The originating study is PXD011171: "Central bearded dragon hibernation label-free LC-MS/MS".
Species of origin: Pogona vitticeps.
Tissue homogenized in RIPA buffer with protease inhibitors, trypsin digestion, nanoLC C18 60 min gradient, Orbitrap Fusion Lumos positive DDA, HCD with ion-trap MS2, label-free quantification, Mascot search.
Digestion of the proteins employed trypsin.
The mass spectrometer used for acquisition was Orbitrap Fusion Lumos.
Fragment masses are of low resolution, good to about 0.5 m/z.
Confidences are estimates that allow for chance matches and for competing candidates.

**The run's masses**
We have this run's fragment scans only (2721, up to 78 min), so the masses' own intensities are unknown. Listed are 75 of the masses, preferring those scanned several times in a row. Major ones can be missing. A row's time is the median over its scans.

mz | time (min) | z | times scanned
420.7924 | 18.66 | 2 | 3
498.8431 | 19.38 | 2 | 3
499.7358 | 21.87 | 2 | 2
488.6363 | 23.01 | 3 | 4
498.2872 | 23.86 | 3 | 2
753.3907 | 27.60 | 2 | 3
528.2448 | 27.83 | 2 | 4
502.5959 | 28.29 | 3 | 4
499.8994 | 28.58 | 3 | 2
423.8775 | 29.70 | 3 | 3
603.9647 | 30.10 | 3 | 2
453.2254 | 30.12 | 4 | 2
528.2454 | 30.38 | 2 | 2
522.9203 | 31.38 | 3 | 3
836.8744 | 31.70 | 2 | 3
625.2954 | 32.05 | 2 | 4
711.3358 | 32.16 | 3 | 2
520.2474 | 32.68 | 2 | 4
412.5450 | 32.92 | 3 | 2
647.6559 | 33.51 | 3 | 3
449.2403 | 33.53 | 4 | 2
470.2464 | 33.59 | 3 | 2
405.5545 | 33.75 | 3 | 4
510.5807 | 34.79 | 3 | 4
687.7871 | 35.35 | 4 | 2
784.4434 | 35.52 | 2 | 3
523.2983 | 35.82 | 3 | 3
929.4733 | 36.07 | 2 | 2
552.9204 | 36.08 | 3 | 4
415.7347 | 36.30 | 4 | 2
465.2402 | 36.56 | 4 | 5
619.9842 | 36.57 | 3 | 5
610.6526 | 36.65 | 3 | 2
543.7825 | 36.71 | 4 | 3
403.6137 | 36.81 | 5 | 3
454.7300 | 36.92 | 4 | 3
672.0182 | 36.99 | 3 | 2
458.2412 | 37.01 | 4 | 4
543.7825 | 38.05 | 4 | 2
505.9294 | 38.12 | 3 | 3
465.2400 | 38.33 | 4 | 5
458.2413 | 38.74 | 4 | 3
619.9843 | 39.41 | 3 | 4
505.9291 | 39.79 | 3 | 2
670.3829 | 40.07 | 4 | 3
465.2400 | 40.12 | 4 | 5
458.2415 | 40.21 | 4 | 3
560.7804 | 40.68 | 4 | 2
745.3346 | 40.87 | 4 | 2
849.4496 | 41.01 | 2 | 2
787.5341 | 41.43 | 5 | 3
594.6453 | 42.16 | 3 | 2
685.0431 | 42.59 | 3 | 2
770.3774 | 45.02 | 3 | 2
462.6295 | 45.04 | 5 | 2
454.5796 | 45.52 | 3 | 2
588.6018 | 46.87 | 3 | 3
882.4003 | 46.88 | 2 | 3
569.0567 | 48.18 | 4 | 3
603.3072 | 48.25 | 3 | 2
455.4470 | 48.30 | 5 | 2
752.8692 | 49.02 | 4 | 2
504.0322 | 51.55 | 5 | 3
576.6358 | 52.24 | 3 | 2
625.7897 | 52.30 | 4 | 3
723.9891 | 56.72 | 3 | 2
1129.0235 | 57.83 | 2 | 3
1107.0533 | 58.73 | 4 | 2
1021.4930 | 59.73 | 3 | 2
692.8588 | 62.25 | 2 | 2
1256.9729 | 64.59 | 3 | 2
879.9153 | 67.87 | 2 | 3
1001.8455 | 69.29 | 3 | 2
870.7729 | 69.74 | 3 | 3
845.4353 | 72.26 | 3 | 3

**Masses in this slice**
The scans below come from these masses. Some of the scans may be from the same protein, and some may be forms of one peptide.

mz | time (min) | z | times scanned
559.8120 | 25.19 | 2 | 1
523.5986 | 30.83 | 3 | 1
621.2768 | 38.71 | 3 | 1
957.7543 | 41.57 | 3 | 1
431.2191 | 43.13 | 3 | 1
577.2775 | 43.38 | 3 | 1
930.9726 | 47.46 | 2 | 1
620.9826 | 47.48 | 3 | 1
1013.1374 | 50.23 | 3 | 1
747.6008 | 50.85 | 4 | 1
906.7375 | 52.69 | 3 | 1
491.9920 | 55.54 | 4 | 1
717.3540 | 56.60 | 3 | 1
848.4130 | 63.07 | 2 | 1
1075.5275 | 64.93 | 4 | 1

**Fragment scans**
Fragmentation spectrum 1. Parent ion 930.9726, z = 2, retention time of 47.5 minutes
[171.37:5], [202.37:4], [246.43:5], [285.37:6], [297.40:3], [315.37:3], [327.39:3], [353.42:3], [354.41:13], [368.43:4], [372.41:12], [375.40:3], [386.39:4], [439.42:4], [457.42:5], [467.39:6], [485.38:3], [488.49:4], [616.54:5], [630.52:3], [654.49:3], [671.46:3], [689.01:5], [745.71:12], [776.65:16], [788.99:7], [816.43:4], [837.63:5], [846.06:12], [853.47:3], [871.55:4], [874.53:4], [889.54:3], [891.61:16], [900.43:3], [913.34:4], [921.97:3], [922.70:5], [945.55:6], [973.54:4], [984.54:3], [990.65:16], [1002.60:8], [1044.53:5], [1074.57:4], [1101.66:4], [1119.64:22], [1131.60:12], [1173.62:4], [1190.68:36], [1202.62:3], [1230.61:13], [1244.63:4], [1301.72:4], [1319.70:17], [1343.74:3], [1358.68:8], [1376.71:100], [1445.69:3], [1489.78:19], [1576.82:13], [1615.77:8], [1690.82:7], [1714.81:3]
Fragment matches: [(171.37, "b2"), (246.43, "y2"), (285.37, "b3"), (354.41, "b4-H2O"), (372.41, "b4"), (375.40, "y3"), (457.42, "a5"), (467.39, "b5-H2O"), (485.38, "b5"), (488.49, "y4"), (616.54, "y5"), (654.49, "b7-NH3"), (671.46, "b7"), (689.01, "y12²⁺"), (745.71, "y13²⁺"), (776.65, "y6"), (788.99, "y14²⁺"), (846.06, "y15²⁺"), (853.47, "b9-H2O"), (871.55, "b9"), (874.53, "y7-NH3"), (891.61, "y7"), (921.97, "parent-H2O²⁺"), (973.54, "y8-NH3"), (990.65, "y8"), (1101.66, "y9-H2O"), (1119.64, "y9"), (1173.62, "y10-NH3"), (1190.68, "y10"), (1301.72, "y11-H2O"), (1319.70, "y11"), (1358.68, "y12-H2O"), (1376.71, "y12"), (1489.78, "y13"), (1576.82, "y14"), (1615.77, "b15"), (1690.82, "y15"), (1714.81, "b16")]
Suggested sequence: AVNSLGEAEVDC[+57.0215]KLEVK, 99%
Protein: Myosin-binding protein C, slow-type isoform X1 (MYBPC1, A0A6J0U5T7)

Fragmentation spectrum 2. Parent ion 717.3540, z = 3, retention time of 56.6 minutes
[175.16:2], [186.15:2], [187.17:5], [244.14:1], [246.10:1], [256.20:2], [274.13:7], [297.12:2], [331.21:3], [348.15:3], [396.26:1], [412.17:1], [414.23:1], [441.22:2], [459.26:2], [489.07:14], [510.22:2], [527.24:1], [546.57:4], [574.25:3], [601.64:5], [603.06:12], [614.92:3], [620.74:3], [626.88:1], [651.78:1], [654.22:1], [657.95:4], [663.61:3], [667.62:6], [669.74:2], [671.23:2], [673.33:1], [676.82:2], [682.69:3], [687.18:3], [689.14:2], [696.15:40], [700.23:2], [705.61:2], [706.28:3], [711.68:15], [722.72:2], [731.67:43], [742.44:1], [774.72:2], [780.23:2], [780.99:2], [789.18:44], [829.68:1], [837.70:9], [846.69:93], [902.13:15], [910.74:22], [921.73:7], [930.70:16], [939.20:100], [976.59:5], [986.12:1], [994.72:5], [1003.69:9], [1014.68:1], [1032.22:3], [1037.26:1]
Fragment matches: [(274.13, "b3"), (489.07, "y8²⁺"), (546.57, "y9²⁺"), (574.25, "b6"), (603.06, "y10²⁺"), (671.23, "b7-H2O"), (696.15, "y12²⁺"), (711.68, "parent-H2O³⁺"), (731.67, "y13²⁺"), (789.18, "y14²⁺"), (837.70, "y15-H2O²⁺ or b17-H2O²⁺"), (846.69, "y15²⁺ or b17²⁺"), (910.74, "y16²⁺ or b18²⁺"), (939.20, "y17²⁺"), (976.59, "y8"), (1003.69, "y18²⁺"), (1032.22, "y19²⁺")]
Suggested sequence: SGEGQDDAGELDFSGLLKRR, 99%
Protein: Myosin-binding protein C, slow-type isoform X1 (MYBPC1, A0A6J0U5T7)

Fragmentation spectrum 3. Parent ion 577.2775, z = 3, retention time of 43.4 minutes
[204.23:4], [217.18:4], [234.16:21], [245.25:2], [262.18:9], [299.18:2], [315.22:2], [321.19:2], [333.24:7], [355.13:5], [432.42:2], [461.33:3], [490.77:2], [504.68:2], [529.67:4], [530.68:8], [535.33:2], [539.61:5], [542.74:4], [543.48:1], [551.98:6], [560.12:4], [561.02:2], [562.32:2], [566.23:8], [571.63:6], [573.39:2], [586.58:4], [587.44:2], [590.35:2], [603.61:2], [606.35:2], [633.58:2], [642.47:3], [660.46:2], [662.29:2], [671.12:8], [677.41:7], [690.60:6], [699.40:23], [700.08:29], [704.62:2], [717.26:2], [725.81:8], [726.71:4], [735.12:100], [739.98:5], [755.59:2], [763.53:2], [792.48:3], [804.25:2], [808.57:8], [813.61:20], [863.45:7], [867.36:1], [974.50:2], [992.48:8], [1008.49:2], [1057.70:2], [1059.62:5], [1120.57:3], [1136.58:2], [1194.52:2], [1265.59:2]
Fragment matches: [(204.23, "y2"), (234.16, "a2"), (262.18, "b2"), (461.33, "y4"), (573.39, "y5-NH3"), (590.35, "y5"), (642.47, "y10²⁺"), (671.12, "y11²⁺"), (677.41, "y6"), (699.40, "y12²⁺ or b12²⁺"), (725.81, "y13-H2O²⁺"), (735.12, "y13²⁺"), (792.48, "b14²⁺"), (808.57, "y14²⁺"), (863.45, "y7"), (992.48, "y8"), (1120.57, "y9")]
Suggested sequence: NFAGGYKEWSEKEGK, 99%
Protein: Thiosulfate:glutathione sulfurtransferase (TSTD1, A0ABM5F3E9)

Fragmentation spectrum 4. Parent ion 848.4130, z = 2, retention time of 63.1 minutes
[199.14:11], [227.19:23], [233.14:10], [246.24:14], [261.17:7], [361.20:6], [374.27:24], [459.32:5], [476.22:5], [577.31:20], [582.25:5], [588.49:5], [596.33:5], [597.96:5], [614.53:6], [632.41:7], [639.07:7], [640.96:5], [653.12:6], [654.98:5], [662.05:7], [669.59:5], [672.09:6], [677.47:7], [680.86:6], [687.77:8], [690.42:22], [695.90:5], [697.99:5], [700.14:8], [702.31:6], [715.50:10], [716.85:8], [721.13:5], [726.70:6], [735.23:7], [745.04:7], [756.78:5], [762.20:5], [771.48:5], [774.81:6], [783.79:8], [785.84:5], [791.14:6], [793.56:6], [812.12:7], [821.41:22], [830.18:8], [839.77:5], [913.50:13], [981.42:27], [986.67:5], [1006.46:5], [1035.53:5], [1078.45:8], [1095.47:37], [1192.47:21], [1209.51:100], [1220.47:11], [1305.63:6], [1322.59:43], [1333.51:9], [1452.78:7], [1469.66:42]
Fragment matches: [(199.14, "a2"), (227.19, "b2"), (246.24, "y2"), (361.20, "y3"), (374.27, "b3"), (459.32, "a4"), (476.22, "y4"), (577.31, "y5"), (662.05, "y11²⁺"), (690.42, "y6"), (715.50, "b6"), (821.41, "y7"), (981.42, "y8"), (1006.46, "b8"), (1078.45, "y9-NH3"), (1095.47, "y9"), (1192.47, "y10-NH3"), (1209.51, "y10"), (1305.63, "y11-NH3"), (1322.59, "y11"), (1469.66, "y12")]
Suggested sequence: ILFINNC[+57.0215]MLTDDAR, 99%
Protein: Myosin-binding protein C, slow-type isoform X1 (MYBPC1, A0A6J0U5T7)

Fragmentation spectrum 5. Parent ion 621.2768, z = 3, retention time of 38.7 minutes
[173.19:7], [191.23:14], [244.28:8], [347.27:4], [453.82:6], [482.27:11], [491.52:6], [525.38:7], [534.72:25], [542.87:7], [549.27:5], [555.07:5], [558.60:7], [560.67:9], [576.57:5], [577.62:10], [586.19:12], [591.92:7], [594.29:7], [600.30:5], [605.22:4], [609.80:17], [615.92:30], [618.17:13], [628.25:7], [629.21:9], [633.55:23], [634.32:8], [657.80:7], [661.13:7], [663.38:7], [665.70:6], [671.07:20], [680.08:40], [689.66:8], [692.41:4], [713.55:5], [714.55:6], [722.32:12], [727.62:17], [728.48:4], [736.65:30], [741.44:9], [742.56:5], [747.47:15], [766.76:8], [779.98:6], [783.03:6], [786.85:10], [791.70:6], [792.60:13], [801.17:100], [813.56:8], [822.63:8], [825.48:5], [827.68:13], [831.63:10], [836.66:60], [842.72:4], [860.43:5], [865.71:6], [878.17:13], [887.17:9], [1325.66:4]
Fragment matches: [(173.19, "y2-H2O"), (191.23, "y2"), (347.27, "b3"), (605.22, "y6"), (618.17, "y11²⁺"), (628.25, "b6"), (629.21, "b11²⁺"), (671.07, "b12-H2O²⁺"), (680.08, "b12²⁺"), (736.65, "b13²⁺"), (741.44, "b7"), (742.56, "b7 isotope"), (747.47, "y7-H2O"), (801.17, "b14²⁺"), (836.66, "b15²⁺"), (878.17, "b16-H2O²⁺"), (887.17, "b16²⁺")]
Suggested sequence: C[+57.0215]GESGHLAREC[+57.0215]TIEATA, 99%
Protein: CCHC-type zinc finger nucleic acid binding protein (CNBP, A0A6J0UBS2)

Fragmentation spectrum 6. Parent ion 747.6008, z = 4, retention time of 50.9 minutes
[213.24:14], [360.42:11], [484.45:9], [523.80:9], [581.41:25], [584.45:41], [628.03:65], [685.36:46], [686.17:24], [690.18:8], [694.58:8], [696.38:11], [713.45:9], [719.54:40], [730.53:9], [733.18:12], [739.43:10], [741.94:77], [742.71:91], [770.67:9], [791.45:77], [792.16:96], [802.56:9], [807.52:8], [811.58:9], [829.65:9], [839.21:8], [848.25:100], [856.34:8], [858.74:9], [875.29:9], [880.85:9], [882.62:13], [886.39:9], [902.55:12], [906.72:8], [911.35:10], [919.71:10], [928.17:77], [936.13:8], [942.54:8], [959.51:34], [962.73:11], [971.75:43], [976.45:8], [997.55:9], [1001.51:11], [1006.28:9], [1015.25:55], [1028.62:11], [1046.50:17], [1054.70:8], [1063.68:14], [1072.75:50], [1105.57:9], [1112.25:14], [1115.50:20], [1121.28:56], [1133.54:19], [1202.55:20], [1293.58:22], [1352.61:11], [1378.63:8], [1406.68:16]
Fragment matches: [(484.45, "y8²⁺"), (523.80, "b9²⁺"), (581.41, "y5"), (584.45, "b5 or y10²⁺"), (628.03, "y11²⁺"), (685.36, "y12²⁺"), (696.38, "y6"), (741.94, "y13²⁺"), (791.45, "y14²⁺"), (848.25, "y15²⁺"), (911.35, "b16²⁺"), (928.17, "y16²⁺"), (942.54, "b8-NH3"), (959.51, "b8"), (971.75, "y17²⁺"), (1015.25, "y18²⁺"), (1046.50, "b9"), (1063.68, "y19-H2O²⁺"), (1072.75, "y19²⁺"), (1105.57, "a10"), (1115.50, "b10-H2O"), (1121.28, "y20²⁺"), (1133.54, "b10"), (1202.55, "y21²⁺"), (1293.58, "b11"), (1352.61, "y12-NH3"), (1378.63, "a12"), (1406.68, "b12")]
Suggested sequence: IRAENYPDSSC[+57.0215]LVIDSAERDDSGVYR, 99%
Protein: Myosin-binding protein C, slow-type isoform X1 (MYBPC1, A0A6J0U5T7)

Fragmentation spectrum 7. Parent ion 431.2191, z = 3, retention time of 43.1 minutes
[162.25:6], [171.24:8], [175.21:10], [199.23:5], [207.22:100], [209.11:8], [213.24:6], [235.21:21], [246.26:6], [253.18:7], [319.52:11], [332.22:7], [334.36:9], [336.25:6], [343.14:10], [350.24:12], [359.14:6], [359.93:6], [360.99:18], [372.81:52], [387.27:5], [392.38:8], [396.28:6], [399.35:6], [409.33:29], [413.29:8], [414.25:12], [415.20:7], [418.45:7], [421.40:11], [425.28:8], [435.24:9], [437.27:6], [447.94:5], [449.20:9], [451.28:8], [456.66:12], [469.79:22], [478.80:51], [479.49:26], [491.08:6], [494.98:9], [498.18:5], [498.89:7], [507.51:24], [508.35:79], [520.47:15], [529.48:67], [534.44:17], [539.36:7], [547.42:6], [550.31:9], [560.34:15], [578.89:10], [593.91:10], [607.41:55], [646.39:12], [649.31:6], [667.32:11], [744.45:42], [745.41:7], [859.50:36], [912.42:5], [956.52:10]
Fragment matches: [(175.21, "y1"), (207.22, "a2"), (235.21, "b2"), (246.26, "y2"), (334.36, "b6-H2O²⁺"), (336.25, "b3"), (343.14, "b6²⁺"), (372.81, "y6²⁺"), (409.33, "y3"), (421.40, "y7-H2O²⁺"), (469.79, "y8-H2O²⁺"), (478.80, "y8²⁺"), (508.35, "y4"), (520.47, "y9-H2O²⁺"), (529.48, "y9²⁺"), (550.31, "b10-H2O²⁺"), (593.91, "y10-H2O²⁺"), (607.41, "y5"), (667.32, "b6-H2O"), (744.45, "y6"), (745.41, "y6 isotope"), (859.50, "y7"), (956.52, "y8")]
Suggested sequence: SFTPDHVVYAR, 99%
Protein: Caveolae-associated protein 1 (CAVIN1, A0A6J0T2P2)

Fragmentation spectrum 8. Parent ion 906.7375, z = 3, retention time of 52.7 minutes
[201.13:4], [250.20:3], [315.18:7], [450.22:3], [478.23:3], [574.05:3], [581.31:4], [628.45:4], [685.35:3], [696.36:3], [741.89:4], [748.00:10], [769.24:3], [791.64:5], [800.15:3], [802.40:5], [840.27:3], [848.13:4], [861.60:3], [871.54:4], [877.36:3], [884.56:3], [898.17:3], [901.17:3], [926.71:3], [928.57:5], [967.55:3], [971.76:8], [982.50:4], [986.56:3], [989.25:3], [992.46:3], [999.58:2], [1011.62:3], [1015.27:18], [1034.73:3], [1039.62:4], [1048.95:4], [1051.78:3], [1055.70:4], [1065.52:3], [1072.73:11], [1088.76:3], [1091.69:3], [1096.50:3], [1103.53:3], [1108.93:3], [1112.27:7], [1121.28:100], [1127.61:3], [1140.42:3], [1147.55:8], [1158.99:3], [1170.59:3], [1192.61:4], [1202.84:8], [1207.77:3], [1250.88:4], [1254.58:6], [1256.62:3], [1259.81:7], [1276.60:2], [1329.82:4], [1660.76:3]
Compared with scan 6, this peptide measures about 269.18 Da lighter. Shared peaks include that scan's y12²⁺, y14²⁺, y15²⁺, y17²⁺, y18²⁺, y19²⁺, y20²⁺ and y21²⁺.
Fragment matches: [(201.13, "b2"), (315.18, "b3"), (478.23, "b4"), (581.31, "y5"), (685.35, "y12²⁺"), (696.36, "y6"), (748.00, "y20³⁺"), (791.64, "y14²⁺"), (848.13, "y15²⁺"), (967.55, "y8"), (971.76, "y17²⁺"), (1015.27, "y18²⁺"), (1072.73, "y19²⁺"), (1096.50, "y9"), (1121.28, "y20²⁺"), (1202.84, "y21²⁺"), (1254.58, "y11"), (1259.81, "y22²⁺")]
Suggested sequence: AENYPDSSC[+57.0215]LVIDSAERDDSGVYR, 99%
Protein: Myosin-binding protein C, slow-type isoform X1 (MYBPC1, A0A6J0U5T7)

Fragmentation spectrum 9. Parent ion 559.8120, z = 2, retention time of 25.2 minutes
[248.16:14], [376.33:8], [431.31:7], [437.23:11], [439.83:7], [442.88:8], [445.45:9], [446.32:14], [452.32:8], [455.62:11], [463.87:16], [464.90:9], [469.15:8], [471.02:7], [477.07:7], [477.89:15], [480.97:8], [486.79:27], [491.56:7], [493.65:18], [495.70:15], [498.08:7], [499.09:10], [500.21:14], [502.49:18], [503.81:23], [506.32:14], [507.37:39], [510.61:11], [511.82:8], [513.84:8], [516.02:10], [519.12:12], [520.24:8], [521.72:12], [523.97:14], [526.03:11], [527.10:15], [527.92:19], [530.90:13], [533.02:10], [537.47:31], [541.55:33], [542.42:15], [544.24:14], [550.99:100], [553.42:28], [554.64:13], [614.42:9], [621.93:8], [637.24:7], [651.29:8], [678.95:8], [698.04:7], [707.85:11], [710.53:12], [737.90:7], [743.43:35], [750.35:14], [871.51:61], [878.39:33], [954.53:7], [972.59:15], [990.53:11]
Fragment matches: [(248.16, "y2"), (376.33, "y3"), (431.31, "y7²⁺"), (550.99, "parent-H2O²⁺"), (614.42, "b5"), (743.43, "b6"), (871.51, "b7"), (954.53, "b8-H2O"), (972.59, "b8")]
Suggested sequence: TRENLEKTK, 40%
Protein: Caveolae-associated protein 1 (CAVIN1, A0A6J0T2P2), if the peptide is right

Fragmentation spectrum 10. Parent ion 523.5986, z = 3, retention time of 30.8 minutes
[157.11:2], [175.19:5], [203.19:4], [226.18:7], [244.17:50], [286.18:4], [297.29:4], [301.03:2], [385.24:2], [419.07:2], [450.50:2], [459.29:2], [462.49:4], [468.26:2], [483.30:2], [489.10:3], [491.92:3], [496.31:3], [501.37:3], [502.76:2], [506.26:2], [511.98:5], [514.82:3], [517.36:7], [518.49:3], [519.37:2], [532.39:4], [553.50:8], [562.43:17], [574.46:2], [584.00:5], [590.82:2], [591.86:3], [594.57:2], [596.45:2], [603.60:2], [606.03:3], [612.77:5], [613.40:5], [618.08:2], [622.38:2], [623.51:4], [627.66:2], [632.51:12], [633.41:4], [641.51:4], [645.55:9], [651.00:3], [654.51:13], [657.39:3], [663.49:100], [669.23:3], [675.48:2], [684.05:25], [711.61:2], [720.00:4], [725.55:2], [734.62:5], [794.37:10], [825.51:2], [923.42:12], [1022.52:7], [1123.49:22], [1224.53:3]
Fragment matches: [(175.19, "a2"), (203.19, "b2"), (226.18, "y2-H2O"), (244.17, "y2"), (286.18, "b3-H2O"), (506.26, "y4"), (584.00, "y9²⁺"), (606.03, "b10²⁺"), (654.51, "b11-H2O²⁺"), (663.49, "b11²⁺"), (669.23, "b6"), (684.05, "y11²⁺"), (734.62, "y12²⁺"), (825.51, "b7")]
Suggested sequence: TTTVEHRTHFDPK, 99%
Protein: Prothrombin (F2, A0A6J0U649)

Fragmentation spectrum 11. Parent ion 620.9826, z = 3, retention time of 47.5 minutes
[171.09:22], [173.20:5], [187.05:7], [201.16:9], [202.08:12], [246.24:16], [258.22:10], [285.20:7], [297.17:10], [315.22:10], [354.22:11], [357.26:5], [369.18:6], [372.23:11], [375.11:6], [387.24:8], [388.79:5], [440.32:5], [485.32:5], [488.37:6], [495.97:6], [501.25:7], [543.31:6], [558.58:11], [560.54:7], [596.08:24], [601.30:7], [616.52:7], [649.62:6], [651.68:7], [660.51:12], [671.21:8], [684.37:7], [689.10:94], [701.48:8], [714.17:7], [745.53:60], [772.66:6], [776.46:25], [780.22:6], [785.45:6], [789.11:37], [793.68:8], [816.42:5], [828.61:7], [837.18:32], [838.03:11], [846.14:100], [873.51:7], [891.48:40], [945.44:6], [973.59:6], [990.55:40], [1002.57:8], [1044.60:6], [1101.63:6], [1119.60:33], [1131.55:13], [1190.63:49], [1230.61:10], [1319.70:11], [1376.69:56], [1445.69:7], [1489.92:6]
Same neutral mass as scan 1, at another charge and at about the same time. Recurring here: scan 1's y10, y11, y12, y12²⁺, y13, y13²⁺, y14²⁺ and y15²⁺.
Fragment matches: [(171.09, "b2"), (246.24, "y2"), (285.20, "b3"), (354.22, "b4-H2O"), (357.26, "y3-H2O"), (372.23, "b4"), (375.11, "y3"), (388.79, "y6²⁺"), (485.32, "b5"), (488.37, "y4"), (495.97, "y8²⁺"), (543.31, "b11²⁺"), (558.58, "y15-H2O³⁺ or y15-NH3³⁺"), (560.54, "y9²⁺"), (596.08, "y10²⁺"), (616.52, "y5"), (660.51, "y11²⁺"), (671.21, "b7"), (689.10, "y12²⁺"), (745.53, "y13²⁺"), (776.46, "y6"), (789.11, "y14²⁺"), (837.18, "y15-H2O²⁺"), (846.14, "y15²⁺"), (873.51, "y7-H2O"), (891.48, "y7"), (973.59, "y8-NH3"), (990.55, "y8"), (1101.63, "y9-H2O"), (1119.60, "y9"), (1190.63, "y10"), (1319.70, "y11"), (1376.69, "y12"), (1489.92, "y13")]
Suggested sequence: AVNSLGEAEVDC[+57.0215]KLEVK, 99%
Protein: Myosin-binding protein C, slow-type isoform X1 (MYBPC1, A0A6J0U5T7)

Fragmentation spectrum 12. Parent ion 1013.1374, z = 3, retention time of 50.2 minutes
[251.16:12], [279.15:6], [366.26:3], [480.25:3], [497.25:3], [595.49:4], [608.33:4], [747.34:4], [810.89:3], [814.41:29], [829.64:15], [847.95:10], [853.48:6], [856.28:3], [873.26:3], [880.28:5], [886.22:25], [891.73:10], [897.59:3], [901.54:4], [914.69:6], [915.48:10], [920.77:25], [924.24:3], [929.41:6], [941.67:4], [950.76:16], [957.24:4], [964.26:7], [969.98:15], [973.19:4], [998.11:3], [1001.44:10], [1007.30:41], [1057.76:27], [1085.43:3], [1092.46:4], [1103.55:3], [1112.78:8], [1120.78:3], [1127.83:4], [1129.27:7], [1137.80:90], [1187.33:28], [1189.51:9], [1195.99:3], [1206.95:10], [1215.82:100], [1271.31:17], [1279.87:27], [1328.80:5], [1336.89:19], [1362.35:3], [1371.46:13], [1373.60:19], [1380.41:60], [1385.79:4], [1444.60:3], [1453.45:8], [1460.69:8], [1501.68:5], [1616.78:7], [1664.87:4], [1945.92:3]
Fragment matches: [(251.16, "a2"), (279.15, "b2"), (366.26, "b3"), (480.25, "b4"), (595.49, "y10²⁺"), (608.33, "b5"), (747.34, "b7-NH3"), (810.89, "y21³⁺"), (814.41, "y7"), (829.64, "y14²⁺"), (853.48, "y22³⁺"), (886.22, "y15²⁺"), (891.73, "y23³⁺"), (920.77, "y24³⁺"), (924.24, "b8"), (929.41, "y8"), (941.67, "y16-H2O²⁺"), (950.76, "y16²⁺"), (998.11, "y17-H2O²⁺"), (1057.76, "y18²⁺"), (1092.46, "y9"), (1103.55, "b19-H2O²⁺"), (1112.78, "b19²⁺"), (1137.80, "y19²⁺"), (1187.33, "y20²⁺"), (1189.51, "y10"), (1206.95, "y21-H2O²⁺ or y21-NH3²⁺"), (1215.82, "y21²⁺"), (1279.87, "y22²⁺"), (1336.89, "y23²⁺"), (1371.46, "y24-H2O²⁺ or y24-NH3²⁺"), (1373.60, "y12"), (1380.41, "y24²⁺"), (1501.68, "y13"), (1664.87, "b14"), (1945.92, "b17")]
Suggested sequence: MFSNQGVC[+57.0215]TLEIRKPSPYDGGTYTC[+57.0215]R, 99%
Protein: Myosin-binding protein C, slow-type isoform X1 (MYBPC1, A0A6J0U5T7)

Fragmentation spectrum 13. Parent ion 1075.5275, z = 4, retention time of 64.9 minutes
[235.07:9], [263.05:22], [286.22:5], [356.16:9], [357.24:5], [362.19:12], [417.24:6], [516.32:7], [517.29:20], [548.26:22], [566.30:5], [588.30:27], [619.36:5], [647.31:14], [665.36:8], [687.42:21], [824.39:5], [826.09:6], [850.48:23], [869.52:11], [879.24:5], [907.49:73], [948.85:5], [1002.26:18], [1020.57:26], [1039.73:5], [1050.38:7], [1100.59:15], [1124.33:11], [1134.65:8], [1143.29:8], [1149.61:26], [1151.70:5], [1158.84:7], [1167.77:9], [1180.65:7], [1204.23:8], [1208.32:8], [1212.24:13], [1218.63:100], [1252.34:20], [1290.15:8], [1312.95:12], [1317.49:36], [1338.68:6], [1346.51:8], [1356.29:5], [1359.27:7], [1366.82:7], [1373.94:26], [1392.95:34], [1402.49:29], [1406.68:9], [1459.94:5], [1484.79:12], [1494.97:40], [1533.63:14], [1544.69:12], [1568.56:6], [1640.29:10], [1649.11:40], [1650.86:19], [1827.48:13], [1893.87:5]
Fragment matches: none
Suggested sequence: no reliable match

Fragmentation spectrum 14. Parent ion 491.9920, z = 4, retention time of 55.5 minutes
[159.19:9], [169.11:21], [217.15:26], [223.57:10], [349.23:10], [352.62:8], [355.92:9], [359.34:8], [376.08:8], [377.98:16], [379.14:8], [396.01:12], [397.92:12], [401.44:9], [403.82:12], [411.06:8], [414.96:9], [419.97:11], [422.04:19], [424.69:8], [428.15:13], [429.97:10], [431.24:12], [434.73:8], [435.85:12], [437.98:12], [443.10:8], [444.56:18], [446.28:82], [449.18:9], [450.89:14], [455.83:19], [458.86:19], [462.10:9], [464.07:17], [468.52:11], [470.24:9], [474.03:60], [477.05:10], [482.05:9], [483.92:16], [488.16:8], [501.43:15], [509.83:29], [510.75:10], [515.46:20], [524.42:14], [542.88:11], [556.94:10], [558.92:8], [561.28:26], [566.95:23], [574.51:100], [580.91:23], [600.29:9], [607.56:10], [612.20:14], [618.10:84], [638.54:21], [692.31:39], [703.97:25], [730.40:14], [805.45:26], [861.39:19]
Fragment matches: [(159.19, "imm. W"), (217.15, "a2"), (349.23, "y3"), (431.24, "b3"), (446.28, "y4"), (561.28, "y5"), (574.51, "y14³⁺"), (580.91, "b9²⁺"), (618.10, "y10²⁺ or y15³⁺"), (692.31, "y6"), (805.45, "y7")]
Suggested sequence: IMWSRGDKWLMDPSSR, 99%
Protein: Myosin-binding protein C, slow-type isoform X1 (MYBPC1, A0A6J0U5T7)

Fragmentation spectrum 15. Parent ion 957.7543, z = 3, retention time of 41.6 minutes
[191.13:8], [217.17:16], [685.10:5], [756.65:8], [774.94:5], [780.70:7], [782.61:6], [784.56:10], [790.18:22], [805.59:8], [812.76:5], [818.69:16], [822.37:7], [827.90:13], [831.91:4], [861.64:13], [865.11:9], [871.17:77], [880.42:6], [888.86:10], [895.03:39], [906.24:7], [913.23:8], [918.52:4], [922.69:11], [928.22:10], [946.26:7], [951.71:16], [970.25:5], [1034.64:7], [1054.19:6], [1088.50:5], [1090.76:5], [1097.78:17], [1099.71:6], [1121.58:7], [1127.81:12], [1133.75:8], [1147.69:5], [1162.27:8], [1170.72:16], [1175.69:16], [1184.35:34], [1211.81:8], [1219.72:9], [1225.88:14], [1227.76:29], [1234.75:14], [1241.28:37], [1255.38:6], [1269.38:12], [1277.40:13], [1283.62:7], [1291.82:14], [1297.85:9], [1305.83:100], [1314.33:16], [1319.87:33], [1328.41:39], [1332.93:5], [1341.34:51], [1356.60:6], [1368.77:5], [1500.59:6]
Compared with scan 5, the neutral mass is about 1009.43 Da heavier. Shared peaks include that scan's y2. Moved by the same mass, divided by the ion's charge: that scan's b3 to 1356.60 (b11 here), b12²⁺ to 1184.35 (b20²⁺ here), b13²⁺ to 1241.28 (b21²⁺ here), b14²⁺ to 1305.83 (b22²⁺ here), b15²⁺ to 1341.34 (b23²⁺ here).
Fragment matches: [(191.13, "y2"), (756.65, "b19³⁺"), (827.90, "b21³⁺"), (871.17, "b22³⁺"), (1054.19, "b18²⁺"), (1121.58, "y10"), (1162.27, "y20-H2O²⁺"), (1170.72, "b9"), (1175.69, "b20-H2O²⁺"), (1184.35, "b20²⁺"), (1227.76, "b10"), (1234.75, "y11"), (1241.28, "b21²⁺"), (1305.83, "b22²⁺"), (1341.34, "b23²⁺"), (1356.60, "b11"), (1500.59, "b13")]
Suggested sequence: TSEVNC[+57.0215]YRC[+57.0215]GESGHLAREC[+57.0215]TIEATA, 99%
Protein: CCHC-type zinc finger nucleic acid binding protein (CNBP, A0A6J0UBS2)

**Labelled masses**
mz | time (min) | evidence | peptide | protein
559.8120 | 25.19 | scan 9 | TRENLEKTK (only a guess) | CAVIN1, if the peptide is right
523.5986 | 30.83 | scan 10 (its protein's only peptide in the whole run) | TTTVEHRTHFDPK | Prothrombin (A0A6J0U649) (rests on one peptide)
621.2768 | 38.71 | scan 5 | C[+57.0215]GESGHLAREC[+57.0215]TIEATA | CNBP
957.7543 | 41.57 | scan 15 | TSEVNC[+57.0215]YRC[+57.0215]GESGHLAREC[+57.0215]TIEATA | CNBP
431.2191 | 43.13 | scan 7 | SFTPDHVVYAR | CAVIN1
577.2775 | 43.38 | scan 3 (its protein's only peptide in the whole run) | NFAGGYKEWSEKEGK | TSTD1 (rests on one peptide)
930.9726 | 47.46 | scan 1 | AVNSLGEAEVDC[+57.0215]KLEVK | MYBPC1
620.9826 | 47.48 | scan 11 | AVNSLGEAEVDC[+57.0215]KLEVK | MYBPC1
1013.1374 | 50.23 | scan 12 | MFSNQGVC[+57.0215]TLEIRKPSPYDGGTYTC[+57.0215]R | MYBPC1
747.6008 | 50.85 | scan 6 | IRAENYPDSSC[+57.0215]LVIDSAERDDSGVYR | MYBPC1
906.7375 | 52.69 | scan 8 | AENYPDSSC[+57.0215]LVIDSAERDDSGVYR | MYBPC1
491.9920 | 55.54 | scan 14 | IMWSRGDKWLMDPSSR | MYBPC1
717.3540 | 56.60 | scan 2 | SGEGQDDAGELDFSGLLKRR | MYBPC1
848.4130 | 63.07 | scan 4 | ILFINNC[+57.0215]MLTDDAR | MYBPC1
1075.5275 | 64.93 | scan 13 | no label | -

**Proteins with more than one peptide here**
- Scans 1, 2, 4, 6, 8, 11, 12 and 14: 7 peptides of Myosin-binding protein C, slow-type isoform X1 (MYBPC1, A0A6J0U5T7). These scans cover residues 228-247, 358-371, 607-648 and 1167-1209 of its 1243 residues.
- Scans 5 and 15: 2 peptides of CCHC-type zinc finger nucleic acid binding protein (CNBP, A0A6J0UBS2). These scans cover residues 147-171 of its 171 residues.